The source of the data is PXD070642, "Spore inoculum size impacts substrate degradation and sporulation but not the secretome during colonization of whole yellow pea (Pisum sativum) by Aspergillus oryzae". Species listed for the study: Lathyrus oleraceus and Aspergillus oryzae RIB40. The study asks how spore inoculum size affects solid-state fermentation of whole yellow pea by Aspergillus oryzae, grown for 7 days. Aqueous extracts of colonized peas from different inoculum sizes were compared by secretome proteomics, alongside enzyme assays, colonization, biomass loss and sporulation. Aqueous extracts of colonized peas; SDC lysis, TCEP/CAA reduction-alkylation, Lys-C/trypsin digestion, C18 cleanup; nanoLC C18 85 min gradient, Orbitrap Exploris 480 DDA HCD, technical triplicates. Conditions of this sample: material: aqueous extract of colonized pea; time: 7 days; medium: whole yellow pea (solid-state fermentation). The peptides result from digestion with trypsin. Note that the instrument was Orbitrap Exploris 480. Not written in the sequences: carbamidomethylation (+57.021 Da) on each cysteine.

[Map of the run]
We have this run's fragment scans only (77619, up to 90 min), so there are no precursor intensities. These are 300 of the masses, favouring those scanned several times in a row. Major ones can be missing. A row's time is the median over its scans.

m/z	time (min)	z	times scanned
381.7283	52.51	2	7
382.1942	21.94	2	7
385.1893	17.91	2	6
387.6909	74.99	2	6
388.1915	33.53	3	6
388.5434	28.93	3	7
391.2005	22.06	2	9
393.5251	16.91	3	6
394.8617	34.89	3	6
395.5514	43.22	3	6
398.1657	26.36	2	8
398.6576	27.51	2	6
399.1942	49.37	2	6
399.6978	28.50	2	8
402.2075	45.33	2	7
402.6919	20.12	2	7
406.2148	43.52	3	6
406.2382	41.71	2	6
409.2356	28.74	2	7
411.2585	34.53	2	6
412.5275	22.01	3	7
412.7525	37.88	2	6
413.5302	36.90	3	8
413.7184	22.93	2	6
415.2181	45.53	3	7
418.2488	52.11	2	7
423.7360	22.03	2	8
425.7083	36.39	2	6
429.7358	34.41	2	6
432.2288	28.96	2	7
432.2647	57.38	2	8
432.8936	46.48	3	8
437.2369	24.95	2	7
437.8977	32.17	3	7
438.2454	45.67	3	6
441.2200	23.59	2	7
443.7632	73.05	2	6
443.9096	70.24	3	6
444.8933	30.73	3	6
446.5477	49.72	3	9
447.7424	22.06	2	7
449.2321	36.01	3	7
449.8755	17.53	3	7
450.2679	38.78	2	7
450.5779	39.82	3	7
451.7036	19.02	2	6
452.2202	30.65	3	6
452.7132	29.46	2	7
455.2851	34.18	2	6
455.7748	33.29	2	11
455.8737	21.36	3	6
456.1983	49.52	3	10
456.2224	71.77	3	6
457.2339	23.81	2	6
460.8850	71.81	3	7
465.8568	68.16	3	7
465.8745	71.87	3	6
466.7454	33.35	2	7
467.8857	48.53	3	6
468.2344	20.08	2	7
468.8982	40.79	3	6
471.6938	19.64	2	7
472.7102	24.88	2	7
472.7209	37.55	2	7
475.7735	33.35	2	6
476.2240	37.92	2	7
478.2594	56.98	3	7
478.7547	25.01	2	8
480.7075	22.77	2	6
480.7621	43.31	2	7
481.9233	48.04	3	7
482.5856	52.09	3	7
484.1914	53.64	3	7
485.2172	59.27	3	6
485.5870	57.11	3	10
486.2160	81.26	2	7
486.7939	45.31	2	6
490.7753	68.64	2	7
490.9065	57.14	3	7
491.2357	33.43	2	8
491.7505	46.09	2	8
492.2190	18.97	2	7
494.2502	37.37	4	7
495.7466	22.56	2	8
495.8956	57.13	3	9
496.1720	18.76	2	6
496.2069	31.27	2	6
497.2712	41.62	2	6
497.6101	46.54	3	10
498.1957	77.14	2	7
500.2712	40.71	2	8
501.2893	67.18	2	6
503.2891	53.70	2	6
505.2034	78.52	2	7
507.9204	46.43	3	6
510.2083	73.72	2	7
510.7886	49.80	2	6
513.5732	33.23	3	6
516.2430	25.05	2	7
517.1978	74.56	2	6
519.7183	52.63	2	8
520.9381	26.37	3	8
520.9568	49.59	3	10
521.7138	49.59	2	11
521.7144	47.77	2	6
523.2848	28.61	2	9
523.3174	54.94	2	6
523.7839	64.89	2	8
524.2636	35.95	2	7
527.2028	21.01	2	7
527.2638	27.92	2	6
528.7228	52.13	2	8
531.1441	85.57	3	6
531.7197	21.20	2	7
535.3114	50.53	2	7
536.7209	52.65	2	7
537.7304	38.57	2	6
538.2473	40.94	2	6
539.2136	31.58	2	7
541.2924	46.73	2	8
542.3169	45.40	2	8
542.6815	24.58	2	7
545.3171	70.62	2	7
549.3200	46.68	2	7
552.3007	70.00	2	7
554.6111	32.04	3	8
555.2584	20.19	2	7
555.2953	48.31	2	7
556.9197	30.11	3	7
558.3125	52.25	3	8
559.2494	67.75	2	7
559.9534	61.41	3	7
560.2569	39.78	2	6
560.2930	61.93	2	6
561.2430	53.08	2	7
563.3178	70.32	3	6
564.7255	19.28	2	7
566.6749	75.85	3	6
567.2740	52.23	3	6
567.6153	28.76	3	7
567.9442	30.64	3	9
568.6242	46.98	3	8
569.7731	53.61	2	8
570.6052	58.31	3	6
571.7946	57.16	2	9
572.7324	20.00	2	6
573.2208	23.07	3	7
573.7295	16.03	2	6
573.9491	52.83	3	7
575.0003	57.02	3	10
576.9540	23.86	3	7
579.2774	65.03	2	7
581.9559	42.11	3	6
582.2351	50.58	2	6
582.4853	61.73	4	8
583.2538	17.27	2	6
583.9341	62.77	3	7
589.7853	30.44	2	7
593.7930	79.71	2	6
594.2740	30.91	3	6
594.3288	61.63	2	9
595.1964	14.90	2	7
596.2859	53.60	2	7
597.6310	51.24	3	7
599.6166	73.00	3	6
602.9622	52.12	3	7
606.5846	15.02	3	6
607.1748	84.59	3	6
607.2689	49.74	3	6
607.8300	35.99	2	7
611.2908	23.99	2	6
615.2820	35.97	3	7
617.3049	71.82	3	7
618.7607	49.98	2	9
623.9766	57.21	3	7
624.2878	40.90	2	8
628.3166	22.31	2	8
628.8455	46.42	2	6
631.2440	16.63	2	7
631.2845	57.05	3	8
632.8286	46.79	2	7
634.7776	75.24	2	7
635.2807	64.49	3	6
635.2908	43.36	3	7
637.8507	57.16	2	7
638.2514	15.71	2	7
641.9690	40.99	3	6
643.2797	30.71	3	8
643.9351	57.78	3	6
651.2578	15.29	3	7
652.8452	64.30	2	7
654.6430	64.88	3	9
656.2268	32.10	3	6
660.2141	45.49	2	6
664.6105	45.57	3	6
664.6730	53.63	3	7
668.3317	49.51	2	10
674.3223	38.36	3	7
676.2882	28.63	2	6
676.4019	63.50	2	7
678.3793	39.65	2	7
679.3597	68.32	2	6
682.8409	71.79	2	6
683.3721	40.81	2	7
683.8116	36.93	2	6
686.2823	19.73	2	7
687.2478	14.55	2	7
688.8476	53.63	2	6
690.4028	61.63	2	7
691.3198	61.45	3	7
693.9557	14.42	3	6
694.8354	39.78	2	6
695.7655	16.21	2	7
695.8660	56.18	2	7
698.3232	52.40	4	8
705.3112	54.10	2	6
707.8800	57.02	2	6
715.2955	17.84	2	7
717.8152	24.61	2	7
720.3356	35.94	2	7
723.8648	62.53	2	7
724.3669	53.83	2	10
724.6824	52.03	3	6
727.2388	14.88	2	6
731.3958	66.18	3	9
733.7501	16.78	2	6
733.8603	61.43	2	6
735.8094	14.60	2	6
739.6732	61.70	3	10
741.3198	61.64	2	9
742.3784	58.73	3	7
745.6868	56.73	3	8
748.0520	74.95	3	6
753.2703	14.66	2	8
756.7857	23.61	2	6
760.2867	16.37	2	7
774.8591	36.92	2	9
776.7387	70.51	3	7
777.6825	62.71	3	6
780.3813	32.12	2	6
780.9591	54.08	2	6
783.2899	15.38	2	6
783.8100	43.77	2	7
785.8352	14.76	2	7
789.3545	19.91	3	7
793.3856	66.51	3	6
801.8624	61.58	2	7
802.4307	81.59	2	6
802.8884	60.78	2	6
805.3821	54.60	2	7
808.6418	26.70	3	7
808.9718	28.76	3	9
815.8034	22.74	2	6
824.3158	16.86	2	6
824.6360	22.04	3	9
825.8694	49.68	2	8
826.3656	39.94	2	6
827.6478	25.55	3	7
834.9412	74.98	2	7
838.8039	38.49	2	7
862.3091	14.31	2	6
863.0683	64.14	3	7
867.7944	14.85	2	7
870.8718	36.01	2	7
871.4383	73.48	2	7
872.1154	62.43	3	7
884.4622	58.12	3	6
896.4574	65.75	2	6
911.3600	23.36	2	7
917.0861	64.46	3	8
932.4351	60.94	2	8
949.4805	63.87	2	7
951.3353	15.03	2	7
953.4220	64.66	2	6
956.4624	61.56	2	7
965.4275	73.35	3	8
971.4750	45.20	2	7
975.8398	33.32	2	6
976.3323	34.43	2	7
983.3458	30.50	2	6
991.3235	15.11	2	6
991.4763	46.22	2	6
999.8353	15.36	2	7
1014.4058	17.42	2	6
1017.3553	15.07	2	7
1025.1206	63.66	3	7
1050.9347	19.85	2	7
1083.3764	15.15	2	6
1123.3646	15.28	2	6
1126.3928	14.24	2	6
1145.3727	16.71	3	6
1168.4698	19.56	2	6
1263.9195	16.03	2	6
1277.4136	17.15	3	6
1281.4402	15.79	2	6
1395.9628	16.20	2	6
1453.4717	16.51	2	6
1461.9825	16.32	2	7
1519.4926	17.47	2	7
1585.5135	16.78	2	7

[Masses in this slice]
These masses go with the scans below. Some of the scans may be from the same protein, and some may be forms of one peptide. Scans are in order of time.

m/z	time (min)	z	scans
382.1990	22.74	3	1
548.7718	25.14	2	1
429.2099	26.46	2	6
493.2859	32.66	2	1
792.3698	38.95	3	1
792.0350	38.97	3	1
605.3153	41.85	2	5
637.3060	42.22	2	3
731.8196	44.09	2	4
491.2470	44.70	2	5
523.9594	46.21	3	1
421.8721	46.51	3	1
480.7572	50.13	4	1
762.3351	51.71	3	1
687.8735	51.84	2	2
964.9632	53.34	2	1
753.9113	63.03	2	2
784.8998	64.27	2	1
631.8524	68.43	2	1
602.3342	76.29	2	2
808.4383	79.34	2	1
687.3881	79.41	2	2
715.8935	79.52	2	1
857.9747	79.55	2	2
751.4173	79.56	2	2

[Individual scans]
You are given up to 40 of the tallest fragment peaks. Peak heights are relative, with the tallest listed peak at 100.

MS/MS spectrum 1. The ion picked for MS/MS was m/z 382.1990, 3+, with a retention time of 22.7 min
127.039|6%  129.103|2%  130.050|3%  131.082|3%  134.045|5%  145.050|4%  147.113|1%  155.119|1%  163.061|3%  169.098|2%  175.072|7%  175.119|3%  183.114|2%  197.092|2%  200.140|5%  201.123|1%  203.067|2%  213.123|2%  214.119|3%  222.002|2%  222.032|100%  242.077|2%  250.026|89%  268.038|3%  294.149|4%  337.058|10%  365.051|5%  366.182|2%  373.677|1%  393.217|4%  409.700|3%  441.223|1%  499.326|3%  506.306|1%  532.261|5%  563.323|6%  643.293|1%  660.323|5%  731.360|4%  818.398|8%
Fragment matches:
mz,ion
818.398,y7
532.261,y4
660.323,y5
731.360,y6
409.700,y7 2+
175.119,y1
214.119,b2
366.182,y6 2+
197.092,b2-NH3
643.293,y5-NH3
Plausible peptides:
- VNLSAQGHYR (prob. 0.90)

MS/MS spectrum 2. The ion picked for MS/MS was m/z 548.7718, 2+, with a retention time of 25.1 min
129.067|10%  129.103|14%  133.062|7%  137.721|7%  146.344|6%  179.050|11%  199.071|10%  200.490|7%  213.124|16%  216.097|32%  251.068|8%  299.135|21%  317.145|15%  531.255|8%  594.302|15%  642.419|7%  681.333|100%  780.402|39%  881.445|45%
Fragment matches:
mz,ion
681.333,y6
881.445,y8
780.402,y7
216.097,b2
299.135,b3-H2O
594.302,y5
317.145,b3
199.071,b2-NH3
Plausible peptides:
- TNTVSNSAFR (prob. 0.90)

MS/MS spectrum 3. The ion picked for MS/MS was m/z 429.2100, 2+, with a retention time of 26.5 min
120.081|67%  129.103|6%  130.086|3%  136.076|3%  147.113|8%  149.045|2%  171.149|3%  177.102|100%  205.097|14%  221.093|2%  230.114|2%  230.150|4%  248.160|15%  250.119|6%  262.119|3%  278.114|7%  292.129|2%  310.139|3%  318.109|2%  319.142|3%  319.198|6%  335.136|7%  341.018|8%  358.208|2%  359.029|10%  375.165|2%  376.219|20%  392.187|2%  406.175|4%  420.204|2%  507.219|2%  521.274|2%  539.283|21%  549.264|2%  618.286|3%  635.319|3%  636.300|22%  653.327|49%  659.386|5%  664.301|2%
Fragment matches:
mz,ion
177.102,a2
120.081,F immonium
653.327,y6
636.300,y6-NH3
539.283,y5
376.219,y4
248.160,y2
205.097,b2
147.113,y1
278.114,internal NY
335.136,internal NYG
319.198,y3
129.103,y1-H2O
250.119,internal NY-CO
406.175,internal NYGA
230.150,y2-H2O
262.119,internal FN
130.086,y1-NH3
635.319,y6-H2O
319.142,b3
136.076,Y immonium
392.187,y7-NH3 2+
292.129,internal YGA
230.114,internal GAT
358.208,y4-H2O
221.093,internal YG
521.274,y5-H2O
420.204,precursor-H2O 2+
Plausible peptides:
- GFNYGATK (prob. 0.99)

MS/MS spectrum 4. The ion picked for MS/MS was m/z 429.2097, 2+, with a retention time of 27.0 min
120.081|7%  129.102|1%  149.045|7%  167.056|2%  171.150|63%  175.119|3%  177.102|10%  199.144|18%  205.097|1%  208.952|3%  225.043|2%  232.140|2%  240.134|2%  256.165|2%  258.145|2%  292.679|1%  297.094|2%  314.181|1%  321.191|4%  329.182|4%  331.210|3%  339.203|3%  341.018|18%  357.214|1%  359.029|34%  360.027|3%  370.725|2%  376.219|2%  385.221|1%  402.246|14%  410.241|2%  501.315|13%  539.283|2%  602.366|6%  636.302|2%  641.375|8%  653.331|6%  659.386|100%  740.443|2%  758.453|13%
The same precursor as scan 3 and at about the same time. The peaks in common include that scan's b2, y4, y5 and y6.
Fragment matches:
mz,ion
177.102,a2
120.081,F immonium
653.331,y6
376.219,y4
636.302,y6-NH3
539.283,y5
205.097,b2
129.102,y1-H2O
Plausible peptides:
- GFNYGATK (prob. 0.90)
Apparently also in the isolation window: VVGTVAVGR/2 at m/z 429.26, with y1 175.119, b2 199.144, y2 232.140, b3 256.165, y3 331.210, b4 357.214, y4 402.246, y5 501.315, y6 602.366, y7 659.386, y8 758.453

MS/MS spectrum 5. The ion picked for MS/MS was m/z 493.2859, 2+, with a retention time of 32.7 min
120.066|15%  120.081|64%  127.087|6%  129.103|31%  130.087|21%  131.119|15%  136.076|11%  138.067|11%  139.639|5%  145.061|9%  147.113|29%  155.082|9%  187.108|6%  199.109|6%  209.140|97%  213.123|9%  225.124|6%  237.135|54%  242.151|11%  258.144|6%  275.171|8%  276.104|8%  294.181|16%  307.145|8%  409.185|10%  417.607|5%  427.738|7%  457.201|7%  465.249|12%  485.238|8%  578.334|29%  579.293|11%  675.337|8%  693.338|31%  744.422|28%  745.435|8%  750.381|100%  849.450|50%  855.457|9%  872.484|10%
Fragment matches:
mz,ion
129.103,y1-H2O
147.113,y1
744.422,y6
130.087,y1-NH3
242.151,b2
872.484,y7
855.457,y7-NH3
275.171,y2
485.238,b4
427.738,y7-H2O 2+
258.144,y2-NH3
225.124,b2-NH3
Plausible peptides:
- LQENLIQK (prob. 0.90)
Apparently also in the isolation window: HVGDLGNFK/2 at m/z 493.75, with b2 237.135, y2 294.181, b4 409.185, y4 465.249, y5 578.334, b6 579.293, y7 750.381, y8 849.450

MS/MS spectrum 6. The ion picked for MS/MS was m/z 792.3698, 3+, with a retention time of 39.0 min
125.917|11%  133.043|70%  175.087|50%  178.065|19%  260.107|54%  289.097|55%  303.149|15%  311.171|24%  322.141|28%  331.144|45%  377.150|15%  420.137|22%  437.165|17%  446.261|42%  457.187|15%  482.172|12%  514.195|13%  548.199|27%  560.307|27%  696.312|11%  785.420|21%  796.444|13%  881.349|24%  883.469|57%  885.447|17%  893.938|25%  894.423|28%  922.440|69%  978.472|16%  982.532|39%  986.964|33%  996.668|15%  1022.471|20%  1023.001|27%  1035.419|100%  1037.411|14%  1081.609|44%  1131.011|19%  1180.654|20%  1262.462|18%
Fragment matches:
mz,ion
133.043,C(cam) immonium
922.440,y18 2+
883.469,y8
289.097,internal GCA
331.144,b3
1081.609,y10
446.261,y4
982.532,y9
986.964,y19 2+
560.307,y5
893.938,y17 2+
311.171,internal VNP
785.420,y15 2+
1022.471,y20 2+
1180.654,y11
1131.011,y22 2+
303.149,a3
796.444,y7
Plausible peptides:
- LGCAEGGCGACTVVVSHVNPTTK picked at isotope +1 (prob. 0.99)

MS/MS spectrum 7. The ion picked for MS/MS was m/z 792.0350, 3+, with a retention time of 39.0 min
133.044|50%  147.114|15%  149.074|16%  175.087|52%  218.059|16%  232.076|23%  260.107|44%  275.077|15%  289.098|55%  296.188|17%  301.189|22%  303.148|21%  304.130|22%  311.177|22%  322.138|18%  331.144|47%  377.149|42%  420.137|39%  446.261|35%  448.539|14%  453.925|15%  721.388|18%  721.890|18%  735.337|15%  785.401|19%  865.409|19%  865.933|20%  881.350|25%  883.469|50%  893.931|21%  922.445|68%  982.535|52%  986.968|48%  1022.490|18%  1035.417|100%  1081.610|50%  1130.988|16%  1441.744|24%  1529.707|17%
Fragment matches:
mz,ion
922.445,y18 2+
289.098,internal GCA
982.535,y9
1081.610,y10
133.044,C(cam) immonium
883.469,y8
986.968,y19 2+
331.144,b3
446.261,y4
1441.744,y13
232.076,internal CA
303.148,a3
893.931,y17 2+
785.401,y15 2+
865.409,y16 2+
1022.490,y20 2+
721.890,y13 2+ 13C
721.388,y13 2+
218.059,internal GC
1130.988,y22 2+
147.114,y1
735.337,y21 3+
Plausible peptides:
- LGCAEGGCGACTVVVSHVNPTTK (prob. 0.99)

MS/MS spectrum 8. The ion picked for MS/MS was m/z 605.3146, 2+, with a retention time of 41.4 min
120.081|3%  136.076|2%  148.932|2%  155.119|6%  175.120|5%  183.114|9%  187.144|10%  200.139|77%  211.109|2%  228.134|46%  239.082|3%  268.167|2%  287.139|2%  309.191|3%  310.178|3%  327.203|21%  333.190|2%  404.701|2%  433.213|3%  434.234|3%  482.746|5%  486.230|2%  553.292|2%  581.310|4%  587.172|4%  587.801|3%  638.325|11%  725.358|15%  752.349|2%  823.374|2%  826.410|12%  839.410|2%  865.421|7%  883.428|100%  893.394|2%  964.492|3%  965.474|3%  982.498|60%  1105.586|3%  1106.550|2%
Fragment matches:
mz,ion
883.428,y9
200.139,a2
982.498,y10
228.134,b2
327.203,b3
725.358,y7
826.410,y8
638.325,y6
865.421,y9-H2O
175.120,y1
482.746,y10-H2O 2+
581.310,y5
310.178,b3-NH3
309.191,b3-H2O
434.234,y4
965.474,y10-NH3
120.081,F immonium
964.492,b10
433.213,y9-H2O 2+
211.109,b2-NH3
333.190,y3
404.701,y8-H2O 2+
Plausible peptides:
- NLVGTSGFTSAR (prob. 0.99)

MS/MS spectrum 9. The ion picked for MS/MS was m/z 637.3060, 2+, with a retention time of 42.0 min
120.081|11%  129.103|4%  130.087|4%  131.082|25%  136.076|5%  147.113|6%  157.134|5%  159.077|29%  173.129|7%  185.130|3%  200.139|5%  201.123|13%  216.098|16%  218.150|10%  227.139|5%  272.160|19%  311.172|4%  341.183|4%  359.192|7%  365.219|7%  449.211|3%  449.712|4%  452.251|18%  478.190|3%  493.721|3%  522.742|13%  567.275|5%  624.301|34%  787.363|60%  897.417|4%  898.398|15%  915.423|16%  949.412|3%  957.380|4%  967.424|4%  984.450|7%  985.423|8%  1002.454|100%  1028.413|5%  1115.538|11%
Fragment matches:
mz,ion
1002.454,y9
787.363,y7
624.301,y6
159.077,b2
131.082,a2
272.160,b3
452.251,y4
216.098,internal SQ
915.423,y8
898.398,y8-NH3
201.123,y2-NH3
120.081,F immonium
1115.538,y10
218.150,y2
985.423,y9-NH3
359.192,b4
365.219,y3
984.450,y9-H2O
147.113,y1
157.134,internal AI-CO
200.139,y2-H2O
567.275,y5
136.076,Y immonium
897.417,y8-H2O
129.103,y1-H2O
341.183,b4-H2O
130.087,y1-NH3
185.130,internal AI
449.211,y8-H2O 2+
Plausible peptides:
- SAISQYGDSFAK (prob. 0.99)

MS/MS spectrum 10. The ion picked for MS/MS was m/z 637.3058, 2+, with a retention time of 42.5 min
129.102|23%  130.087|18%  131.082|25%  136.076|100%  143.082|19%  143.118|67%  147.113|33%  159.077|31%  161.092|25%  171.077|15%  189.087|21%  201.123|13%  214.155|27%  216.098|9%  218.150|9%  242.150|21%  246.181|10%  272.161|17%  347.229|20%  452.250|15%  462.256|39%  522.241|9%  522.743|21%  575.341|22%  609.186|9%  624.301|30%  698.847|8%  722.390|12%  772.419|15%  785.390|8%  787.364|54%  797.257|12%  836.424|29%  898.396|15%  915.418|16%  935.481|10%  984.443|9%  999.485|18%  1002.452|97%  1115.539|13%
Same precursor as scan 9 and at about the same time. Shared peaks include that scan's y1, y2, y4, y6, y7, y8, y9 and y10.
Fragment matches:
mz,ion
136.076,Y immonium
1002.452,y9
787.364,y7
147.113,y1
159.077,b2
624.301,y6
131.082,a2
129.102,y1-H2O
130.087,y1-NH3
272.161,b3
915.418,y8
898.396,y8-NH3
452.250,y4
1115.539,y10
201.123,y2-NH3
216.098,internal SQ
984.443,y9-H2O
218.150,y2
Plausible peptides:
- SAISQYGDSFAK (prob. 0.99)

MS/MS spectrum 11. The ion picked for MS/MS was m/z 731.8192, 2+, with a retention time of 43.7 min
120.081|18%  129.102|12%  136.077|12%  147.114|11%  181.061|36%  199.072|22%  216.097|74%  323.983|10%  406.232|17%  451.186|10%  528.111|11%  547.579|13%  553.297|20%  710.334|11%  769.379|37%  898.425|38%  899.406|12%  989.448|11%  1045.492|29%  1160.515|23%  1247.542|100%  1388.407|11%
Fragment matches:
mz,ion
1247.542,y11
216.097,b2
898.425,y8
769.379,y7
1045.492,y9
1160.515,y10
199.072,b2-NH3
553.297,y5
120.081,F immonium
406.232,y4
129.102,y1-H2O
147.114,y1
451.186,internal SEFS
Plausible peptides:
- SQSDFESEFSTAK (prob. 0.99)

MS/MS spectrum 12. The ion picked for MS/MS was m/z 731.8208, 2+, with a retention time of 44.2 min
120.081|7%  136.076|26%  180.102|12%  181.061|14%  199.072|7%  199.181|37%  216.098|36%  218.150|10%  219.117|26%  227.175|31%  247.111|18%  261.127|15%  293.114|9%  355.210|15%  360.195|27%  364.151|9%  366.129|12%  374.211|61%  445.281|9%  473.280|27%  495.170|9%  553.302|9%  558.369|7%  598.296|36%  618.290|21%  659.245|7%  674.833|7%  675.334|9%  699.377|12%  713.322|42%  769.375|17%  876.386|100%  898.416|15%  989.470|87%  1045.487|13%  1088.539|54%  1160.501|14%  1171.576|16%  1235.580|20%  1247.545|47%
Same precursor as scan 11 and at about the same time. The peaks in common include scan 11's b2, y5, y7, y8, y9, y10 and y11.
Fragment matches:
mz,ion
1247.545,y11
216.098,b2
769.375,y7
898.416,y8
1160.501,y10
1045.487,y9
218.150,y2
553.302,y5
120.081,F immonium
199.072,b2-NH3
Plausible peptides:
- SQSDFESEFSTAK (prob. 0.99)

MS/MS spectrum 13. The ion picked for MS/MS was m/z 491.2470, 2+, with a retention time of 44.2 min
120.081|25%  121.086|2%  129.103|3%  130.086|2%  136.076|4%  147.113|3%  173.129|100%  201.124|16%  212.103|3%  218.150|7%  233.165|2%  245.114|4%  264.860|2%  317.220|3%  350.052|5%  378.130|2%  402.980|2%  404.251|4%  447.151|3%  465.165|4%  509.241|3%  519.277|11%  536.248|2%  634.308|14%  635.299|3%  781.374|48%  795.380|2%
Fragment matches:
mz,ion
173.129,a2
781.374,y7
120.081,F immonium
201.124,b2
634.308,y6
519.277,y5
218.150,y2
465.165,internal FDDS
404.251,y4
129.103,y1-H2O
147.113,y1
317.220,y3
378.130,internal FDD
130.086,y1-NH3
121.086,F immonium 13C
Plausible peptides:
- SLFDDSVAK (prob. 0.99)

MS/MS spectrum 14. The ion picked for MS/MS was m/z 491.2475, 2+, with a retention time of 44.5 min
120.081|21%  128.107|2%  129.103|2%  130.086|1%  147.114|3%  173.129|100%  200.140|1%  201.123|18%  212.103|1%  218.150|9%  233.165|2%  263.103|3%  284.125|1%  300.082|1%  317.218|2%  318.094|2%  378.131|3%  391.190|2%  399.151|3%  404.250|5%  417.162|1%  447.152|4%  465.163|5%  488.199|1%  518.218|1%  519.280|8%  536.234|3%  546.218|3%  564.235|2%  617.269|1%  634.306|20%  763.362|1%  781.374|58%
Same precursor as scan 13 and at about the same time. The peaks in common include that scan's b2, y1, y2, y3, y4, y5, y6 and y7.
Fragment matches:
mz,ion
173.129,a2
781.374,y7
120.081,F immonium
634.306,y6
201.123,b2
218.150,y2
519.280,y5
404.250,y4
465.163,internal FDDS
147.114,y1
378.131,internal FDD
263.103,internal FD
317.218,y3
129.103,y1-H2O
391.190,y7 2+
318.094,internal DDS
417.162,internal DDSV
130.086,y1-NH3
200.140,y2-H2O
300.082,internal DDS-H2O
763.362,y7-H2O
Plausible peptides:
- SLFDDSVAK (prob. 0.99)

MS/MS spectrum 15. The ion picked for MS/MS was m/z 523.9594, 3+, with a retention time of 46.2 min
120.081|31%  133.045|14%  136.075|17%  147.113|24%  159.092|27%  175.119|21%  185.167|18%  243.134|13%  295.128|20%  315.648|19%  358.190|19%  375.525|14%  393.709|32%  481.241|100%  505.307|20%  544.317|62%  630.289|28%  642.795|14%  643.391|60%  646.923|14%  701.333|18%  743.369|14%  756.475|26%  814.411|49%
Fragment matches:
mz,ion
544.317,y5
643.391,y6
814.411,b7
630.289,b5
756.475,y7
175.119,y1
315.648,b5 2+
743.369,b6
Plausible peptides:
- RKDDDIAIVNAALR (prob. 0.90)

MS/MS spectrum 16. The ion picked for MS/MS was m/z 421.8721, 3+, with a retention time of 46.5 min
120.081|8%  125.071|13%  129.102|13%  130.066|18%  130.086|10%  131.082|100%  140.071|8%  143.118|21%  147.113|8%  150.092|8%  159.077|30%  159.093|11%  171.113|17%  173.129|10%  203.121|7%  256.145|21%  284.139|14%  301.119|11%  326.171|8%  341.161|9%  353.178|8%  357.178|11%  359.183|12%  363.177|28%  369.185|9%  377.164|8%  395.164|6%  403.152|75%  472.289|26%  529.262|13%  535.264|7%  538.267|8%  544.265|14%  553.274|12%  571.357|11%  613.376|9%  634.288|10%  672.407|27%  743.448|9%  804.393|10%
Fragment matches:
mz,ion
159.093,W immonium
Plausible peptides:
- SHRCKTW[+3.9949]ER (prob. 0.35)

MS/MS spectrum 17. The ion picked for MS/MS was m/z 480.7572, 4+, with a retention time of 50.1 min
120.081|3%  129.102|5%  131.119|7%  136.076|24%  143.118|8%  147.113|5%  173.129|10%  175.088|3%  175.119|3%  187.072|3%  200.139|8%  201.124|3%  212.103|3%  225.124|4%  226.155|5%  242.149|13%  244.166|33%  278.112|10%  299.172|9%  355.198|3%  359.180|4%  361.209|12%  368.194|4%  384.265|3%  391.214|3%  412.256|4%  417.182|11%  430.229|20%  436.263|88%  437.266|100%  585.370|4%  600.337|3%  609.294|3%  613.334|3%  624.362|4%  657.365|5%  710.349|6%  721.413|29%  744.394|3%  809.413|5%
Fragment matches:
mz,ion
721.413,y6
136.076,Y immonium
361.209,y6 2+
173.129,a2
710.349,b7
809.413,b8
624.362,y5
175.119,y1
201.124,b2
Plausible peptides:
- SLSHIDGVYNIPNVHVR (prob. 0.90)

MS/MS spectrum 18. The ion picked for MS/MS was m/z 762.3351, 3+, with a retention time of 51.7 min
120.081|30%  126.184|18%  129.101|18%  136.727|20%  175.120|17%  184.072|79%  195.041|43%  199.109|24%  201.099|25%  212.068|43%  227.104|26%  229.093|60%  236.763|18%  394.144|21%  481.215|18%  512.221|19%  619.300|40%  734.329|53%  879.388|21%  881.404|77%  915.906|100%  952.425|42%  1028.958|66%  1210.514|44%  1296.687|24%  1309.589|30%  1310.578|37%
Fragment matches:
mz,ion
915.906,y16 2+
881.404,y7
1028.958,y18 2+
229.093,b2
734.329,y6
1210.514,y10
212.068,b2-NH3
952.425,y8
619.300,y5
1309.589,y11
120.081,F immonium
227.104,internal PE
201.099,a2
199.109,internal PE-CO
175.120,y1
Plausible peptides:
- NNPEPSEHAVEEAFDGNLCR (prob. 0.90)

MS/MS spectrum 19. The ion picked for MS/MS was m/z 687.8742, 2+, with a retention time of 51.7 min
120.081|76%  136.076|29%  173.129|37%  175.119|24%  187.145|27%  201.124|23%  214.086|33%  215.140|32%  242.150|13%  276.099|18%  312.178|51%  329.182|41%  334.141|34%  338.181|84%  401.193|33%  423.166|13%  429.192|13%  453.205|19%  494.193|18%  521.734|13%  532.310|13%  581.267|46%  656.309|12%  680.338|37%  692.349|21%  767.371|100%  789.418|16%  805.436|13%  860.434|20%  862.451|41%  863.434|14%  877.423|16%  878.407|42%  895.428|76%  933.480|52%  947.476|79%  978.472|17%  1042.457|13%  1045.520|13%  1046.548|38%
Fragment matches:
mz,ion
933.480,y10
862.451,y9
329.182,b3
1046.548,y11
173.129,a2
201.124,b2
692.349,y7
805.436,y8
532.310,y6
242.150,internal LAG
Plausible peptides:
- SIQLAGLCATAAAK (prob. 0.99)

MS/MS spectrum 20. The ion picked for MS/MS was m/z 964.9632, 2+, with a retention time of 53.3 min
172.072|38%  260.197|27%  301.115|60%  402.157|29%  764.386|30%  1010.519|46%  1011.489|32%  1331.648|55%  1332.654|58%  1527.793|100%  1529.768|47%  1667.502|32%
Fragment matches:
mz,ion
301.115,b3
1332.654,y12 13C
1331.648,y12
1010.519,y9
172.072,b2
764.386,y14 2+
402.157,b4
260.197,y2
Plausible peptides:
- NGETPVSYAGQYSTDVIK (prob. 0.90)

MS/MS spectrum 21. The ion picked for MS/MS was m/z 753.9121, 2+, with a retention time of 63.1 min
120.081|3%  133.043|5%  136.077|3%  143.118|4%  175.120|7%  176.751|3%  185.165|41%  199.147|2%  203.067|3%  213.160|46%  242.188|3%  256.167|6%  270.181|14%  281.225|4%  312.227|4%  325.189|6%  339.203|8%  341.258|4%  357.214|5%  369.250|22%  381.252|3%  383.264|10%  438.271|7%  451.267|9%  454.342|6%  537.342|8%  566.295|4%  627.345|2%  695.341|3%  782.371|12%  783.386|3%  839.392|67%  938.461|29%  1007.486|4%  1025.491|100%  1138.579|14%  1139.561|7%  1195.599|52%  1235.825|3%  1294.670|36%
Fragment matches:
mz,ion
1025.491,y9
839.392,y7
1195.599,y11
213.160,b2
185.165,a2
1294.670,y12
938.461,y8
369.250,b4
1138.579,y10
270.181,internal VGI
782.371,y6
451.267,y3
175.120,y1
256.167,internal VVG
357.214,internal VGIS
312.227,b3
341.258,a4
566.295,y4
1007.486,y9-H2O
695.341,y5
136.077,Y immonium
Plausible peptides:
- LVVGISVGSEDLYR (prob. 0.99)

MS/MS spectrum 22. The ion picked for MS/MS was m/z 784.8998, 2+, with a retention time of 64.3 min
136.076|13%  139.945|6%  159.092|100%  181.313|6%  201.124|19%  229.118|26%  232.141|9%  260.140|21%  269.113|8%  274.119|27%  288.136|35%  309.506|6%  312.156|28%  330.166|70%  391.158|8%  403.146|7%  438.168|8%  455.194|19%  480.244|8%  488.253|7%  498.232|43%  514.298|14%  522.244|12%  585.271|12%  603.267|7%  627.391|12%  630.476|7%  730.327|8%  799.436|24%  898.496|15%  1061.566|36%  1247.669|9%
Fragment matches:
mz,ion
1061.566,y9
799.436,y7
898.496,y8
514.298,y4
136.076,Y immonium
627.391,y5
1247.669,y11
391.158,b4-H2O
Plausible peptides:
- YSASVYVGDIPELR (prob. 0.90)

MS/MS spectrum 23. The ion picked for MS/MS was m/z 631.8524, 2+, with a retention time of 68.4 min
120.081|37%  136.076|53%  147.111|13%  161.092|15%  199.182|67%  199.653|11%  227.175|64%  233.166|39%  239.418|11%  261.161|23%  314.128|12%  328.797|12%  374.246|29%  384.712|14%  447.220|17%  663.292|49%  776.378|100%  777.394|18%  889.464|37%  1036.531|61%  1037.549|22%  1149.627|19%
Fragment matches:
mz,ion
776.378,y7
199.182,a2
227.175,b2
1036.531,y9
663.292,y6
233.166,internal LF-CO
889.464,y8
120.081,F immonium
374.246,b3
261.161,internal LF
1149.627,y10
447.220,y4
147.111,y1
Plausible peptides:
- ILFILTDDQGK (prob. 0.99)

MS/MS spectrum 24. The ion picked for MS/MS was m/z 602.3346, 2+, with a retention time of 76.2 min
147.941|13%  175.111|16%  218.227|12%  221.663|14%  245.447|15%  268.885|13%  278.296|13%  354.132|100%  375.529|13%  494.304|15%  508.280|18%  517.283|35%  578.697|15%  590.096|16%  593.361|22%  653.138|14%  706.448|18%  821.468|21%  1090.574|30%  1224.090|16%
Fragment matches:
mz,ion
517.283,y9 2+
1090.574,y10
593.361,y5
821.468,y7
706.448,y6
508.280,y9-H2O 2+
494.304,y4
Plausible peptides:
- IGPDDLVSFIK (prob. 0.99)

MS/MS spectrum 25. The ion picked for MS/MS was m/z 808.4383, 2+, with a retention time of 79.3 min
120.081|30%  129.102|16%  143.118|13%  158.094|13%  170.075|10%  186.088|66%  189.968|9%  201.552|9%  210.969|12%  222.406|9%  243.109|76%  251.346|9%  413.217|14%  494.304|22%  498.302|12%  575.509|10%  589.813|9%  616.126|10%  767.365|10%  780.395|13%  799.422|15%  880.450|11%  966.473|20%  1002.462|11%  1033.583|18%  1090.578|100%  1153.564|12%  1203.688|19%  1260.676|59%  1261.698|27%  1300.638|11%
Fragment matches:
mz,ion
1090.578,y10
243.109,b3
186.088,b2
1260.676,y12
120.081,F immonium
494.304,y4
129.102,y1-H2O
799.422,precursor-H2O 2+
413.217,b5
158.094,a2
Plausible peptides:
- NAGIGIGPDDLVSFIK (prob. 0.90)

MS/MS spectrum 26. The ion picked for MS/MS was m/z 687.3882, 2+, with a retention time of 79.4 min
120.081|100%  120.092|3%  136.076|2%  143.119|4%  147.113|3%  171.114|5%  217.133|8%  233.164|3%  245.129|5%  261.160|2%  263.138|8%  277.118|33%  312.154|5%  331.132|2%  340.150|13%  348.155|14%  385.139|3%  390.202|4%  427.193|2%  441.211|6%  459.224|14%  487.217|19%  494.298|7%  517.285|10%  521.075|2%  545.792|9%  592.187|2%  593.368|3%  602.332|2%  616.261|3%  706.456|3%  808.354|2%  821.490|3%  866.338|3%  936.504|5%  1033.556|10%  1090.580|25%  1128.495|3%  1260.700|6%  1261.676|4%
Compared with scan 24, this peptide measures about 170.11 Da heavier. The peaks in common include scan 24's y4, y5, y6, y9 2+ and y10.
Fragment matches:
mz,ion
120.081,F immonium
1090.580,y10
517.285,y9 2+
1033.556,y9
545.792,y10 2+
494.298,y4
1260.700,y12
171.114,b2
936.504,y8
143.119,a2
821.490,y7
385.139,internal GPDD
706.456,y6
593.368,y5
233.164,internal FI-CO
147.113,y1
261.160,internal FI
602.332,y11 2+
Plausible peptides:
- IGIGPDDLVSFIK (prob. 0.99)

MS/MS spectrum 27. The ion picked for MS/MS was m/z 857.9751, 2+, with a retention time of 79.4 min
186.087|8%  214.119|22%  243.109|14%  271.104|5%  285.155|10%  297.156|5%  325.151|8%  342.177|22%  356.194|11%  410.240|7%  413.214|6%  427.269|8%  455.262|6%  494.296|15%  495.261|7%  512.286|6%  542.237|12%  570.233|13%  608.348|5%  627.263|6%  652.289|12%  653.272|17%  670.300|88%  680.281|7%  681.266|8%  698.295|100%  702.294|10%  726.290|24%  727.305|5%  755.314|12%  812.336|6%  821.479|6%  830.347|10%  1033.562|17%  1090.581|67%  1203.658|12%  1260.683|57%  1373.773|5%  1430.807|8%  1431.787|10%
Relative to scan 25, the neutral mass is about 99.07 Da heavier. The peaks in common include that scan's y4, y10 and y12. Shifted by that mass: that scan's b2 to 285.155 (b3 here), b3 to 342.177 (b4 here), b5 to 512.286 (b6 here).
Fragment matches:
mz,ion
1090.581,y10
1260.683,y12
342.177,b4
214.119,b2
1033.562,y9
494.296,y4
243.109,internal NAG
1203.658,y11
356.194,internal NAGI
285.155,b3
186.087,internal NA
325.151,b4-NH3
427.269,a5
1430.807,y14
495.261,b6-NH3
455.262,b5
512.286,b6
821.479,y7
608.348,b7-NH3
1373.773,y13
Plausible peptides:
- VNAGIGIGPDDLVSFIK (prob. 0.99)

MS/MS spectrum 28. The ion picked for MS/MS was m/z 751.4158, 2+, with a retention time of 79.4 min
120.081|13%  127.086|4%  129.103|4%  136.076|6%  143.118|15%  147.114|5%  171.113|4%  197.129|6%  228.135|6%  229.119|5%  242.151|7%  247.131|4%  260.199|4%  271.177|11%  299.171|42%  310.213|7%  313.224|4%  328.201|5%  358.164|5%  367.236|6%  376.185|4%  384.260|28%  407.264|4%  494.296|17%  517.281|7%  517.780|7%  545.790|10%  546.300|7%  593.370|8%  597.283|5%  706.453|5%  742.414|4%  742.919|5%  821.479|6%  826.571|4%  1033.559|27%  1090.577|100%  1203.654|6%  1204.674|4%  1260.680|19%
Compared with scan 25, the neutral mass is about 114.05 Da lighter. The peaks in common include scan 25's y4, y10 and y12. Moved by the same mass: that scan's b5 to 299.171 (b4 here).
Fragment matches:
mz,ion
1090.577,y10
299.171,b4
1033.559,y9
1260.680,y12
494.296,y4
143.118,internal GI-CO
120.081,F immonium
271.177,a4
545.790,y10 2+
593.370,y5
242.151,b3
517.780,y9 2+ 13C
517.281,y9 2+
1203.654,y11
228.135,internal GIG
821.479,y7
147.114,y1
229.119,internal DL
742.919,precursor-H2O 2+ 13C
706.453,y6
407.264,y3
742.414,precursor-H2O 2+
260.199,y2
129.103,y1-H2O
171.113,internal GI
Plausible peptides:
- AGIGIGPDDLVSFIK (prob. 0.99)

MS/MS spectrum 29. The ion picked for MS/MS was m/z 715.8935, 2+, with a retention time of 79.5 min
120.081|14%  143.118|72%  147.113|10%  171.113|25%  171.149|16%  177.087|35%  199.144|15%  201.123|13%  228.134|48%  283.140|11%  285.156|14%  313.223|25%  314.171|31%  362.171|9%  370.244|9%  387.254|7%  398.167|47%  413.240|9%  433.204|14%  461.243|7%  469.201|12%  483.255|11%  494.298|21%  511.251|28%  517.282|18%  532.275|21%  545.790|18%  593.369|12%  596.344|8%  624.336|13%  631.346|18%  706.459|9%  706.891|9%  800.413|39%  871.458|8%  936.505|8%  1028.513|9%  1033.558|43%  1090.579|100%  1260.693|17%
Compared with scan 26, this peptide measures about 57.01 Da heavier. The peaks in common include scan 26's y4, y5, y8, y9, y9 2+, y10, y10 2+ and y12.
Fragment matches:
mz,ion
1090.579,y10
143.118,a2
228.134,b3
1033.558,y9
171.113,b2
494.298,y4
517.282,y9 2+
545.790,y10 2+
1260.693,y12
120.081,F immonium
593.369,y5
147.113,y1
706.891,precursor-H2O 2+
936.505,y8
Plausible peptides:
- GIGIGPDDLVSFIK (prob. 0.99)

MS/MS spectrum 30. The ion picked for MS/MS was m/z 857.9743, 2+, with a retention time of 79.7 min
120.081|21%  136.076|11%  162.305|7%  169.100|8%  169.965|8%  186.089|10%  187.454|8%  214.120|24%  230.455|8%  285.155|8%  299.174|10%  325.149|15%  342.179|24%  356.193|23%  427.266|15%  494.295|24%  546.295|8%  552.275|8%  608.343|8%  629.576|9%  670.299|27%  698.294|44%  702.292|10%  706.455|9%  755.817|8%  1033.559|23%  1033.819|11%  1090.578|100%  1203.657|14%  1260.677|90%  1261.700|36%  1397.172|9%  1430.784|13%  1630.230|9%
Same precursor as scan 27 and at about the same time. Shared peaks include that scan's b3, b4, y4, y9, y10, y11, y12 and y14.
Fragment matches:
mz,ion
1090.578,y10
1260.677,y12
214.120,b2
342.179,b4
494.295,y4
1033.559,y9
356.193,internal NAGI
120.081,F immonium
325.149,b4-NH3
1203.657,y11
1430.784,y14
186.089,internal NA
706.455,y6
608.343,b7-NH3
285.155,b3
Plausible peptides:
- VNAGIGIGPDDLVSFIK (prob. 0.99)

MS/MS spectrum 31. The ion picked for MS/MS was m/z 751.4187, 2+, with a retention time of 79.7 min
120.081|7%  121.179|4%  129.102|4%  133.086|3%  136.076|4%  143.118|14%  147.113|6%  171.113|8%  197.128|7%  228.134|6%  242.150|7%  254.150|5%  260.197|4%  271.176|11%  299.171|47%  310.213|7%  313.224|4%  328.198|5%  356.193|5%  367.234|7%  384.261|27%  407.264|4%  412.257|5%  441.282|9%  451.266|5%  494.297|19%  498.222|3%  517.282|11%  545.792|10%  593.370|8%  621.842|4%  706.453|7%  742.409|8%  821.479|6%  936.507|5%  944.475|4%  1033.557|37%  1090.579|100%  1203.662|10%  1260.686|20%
Same precursor as scan 28 and at about the same time. Shared peaks include that scan's y6, y7, y9, y9 2+, y10, y10 2+, y11 and y12.
Fragment matches:
mz,ion
1090.579,y10
299.171,b4
1033.557,y9
384.261,a5
1260.686,y12
494.297,y4
143.118,internal GI-CO
517.282,y9 2+
271.176,a4
545.792,y10 2+
1203.662,y11
742.409,precursor-H2O 2+
593.370,y5
171.113,internal GI
242.150,b3
706.453,y6
120.081,F immonium
147.113,y1
821.479,y7
228.134,internal GIG
936.507,y8
451.266,b6-H2O
412.257,b5
129.102,y1-H2O
407.264,y3
621.842,y12-H2O 2+
260.197,y2
Plausible peptides:
- AGIGIGPDDLVSFIK (prob. 0.99)

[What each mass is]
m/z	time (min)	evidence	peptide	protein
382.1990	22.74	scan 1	VNLSAQGHYR	xanthine dehydrogenase (Q2UJS1)
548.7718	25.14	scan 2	TNTVSNSAFR	xanthine dehydrogenase (Q2UJS1)
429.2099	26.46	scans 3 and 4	GFNYGATK	eglC
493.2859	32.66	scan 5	LQENLIQK	Arylsulfatase (Q2U8N6)
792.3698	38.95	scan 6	LGCAEGGCGACTVVVSHVNPTTK picked at isotope +1	xanthine dehydrogenase (Q2UJS1)
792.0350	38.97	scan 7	LGCAEGGCGACTVVVSHVNPTTK	xanthine dehydrogenase (Q2UJS1)
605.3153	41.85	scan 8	NLVGTSGFTSAR	eglC
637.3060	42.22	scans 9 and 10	SAISQYGDSFAK	eglC
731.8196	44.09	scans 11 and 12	SQSDFESEFSTAK	eglC
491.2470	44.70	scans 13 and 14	SLFDDSVAK	eglC
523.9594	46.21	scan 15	RKDDDIAIVNAALR	xanthine dehydrogenase (Q2UJS1)
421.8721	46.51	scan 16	SHRCKTW[+3.9949]ER (only a guess)	Arylsulfatase (Q2U8N6), if the peptide is right
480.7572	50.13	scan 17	SLSHIDGVYNIPNVHVR	xanthine dehydrogenase (Q2UJS1)
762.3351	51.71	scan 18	NNPEPSEHAVEEAFDGNLCR	xanthine dehydrogenase (Q2UJS1)
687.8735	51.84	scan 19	SIQLAGLCATAAAK	xanthine dehydrogenase (Q2UJS1)
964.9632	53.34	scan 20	NGETPVSYAGQYSTDVIK	Arylsulfatase (Q2U8N6)
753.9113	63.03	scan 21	LVVGISVGSEDLYR	eglC
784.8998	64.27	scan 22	YSASVYVGDIPELR	xanthine dehydrogenase (Q2UJS1)
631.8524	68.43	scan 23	ILFILTDDQGK	Arylsulfatase (Q2U8N6)
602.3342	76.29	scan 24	IGPDDLVSFIK	eglC
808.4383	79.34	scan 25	NAGIGIGPDDLVSFIK	eglC
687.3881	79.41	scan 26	IGIGPDDLVSFIK	eglC
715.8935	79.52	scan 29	GIGIGPDDLVSFIK	eglC
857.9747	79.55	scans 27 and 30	VNAGIGIGPDDLVSFIK	eglC
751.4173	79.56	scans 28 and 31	AGIGIGPDDLVSFIK	eglC

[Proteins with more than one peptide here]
- Scans 1, 2, 6, 7, 15, 17, 18, 19 and 22: 8 peptides of xanthine dehydrogenase (AO090003001099, Q2UJS1). These scans cover residues 66-88, 154-173, 308-321, 459-472, 832-845, 908-924, 930-939 and 1152-1161 of its 1359 residues.
- Scans 3, 4, 8, 9, 10, 11, 12, 13, 14, 21, 24, 25, 26, 27, 28, 29, 30 and 31: 12 peptides of Probable glucan endo-1,3-beta-glucosidase eglC (eglC, Q2UUZ1). These scans cover residues 22-29, 36-60, 107-132, 140-156 and 217-225 of its 463 residues.
- Scans 5, 20 and 23: 3 peptides of Arylsulfatase (AO090701000355, Q2U8N6). These scans cover residues 22-32, 43-50 and 161-178 of its 644 residues. Scan 16 may belong here too.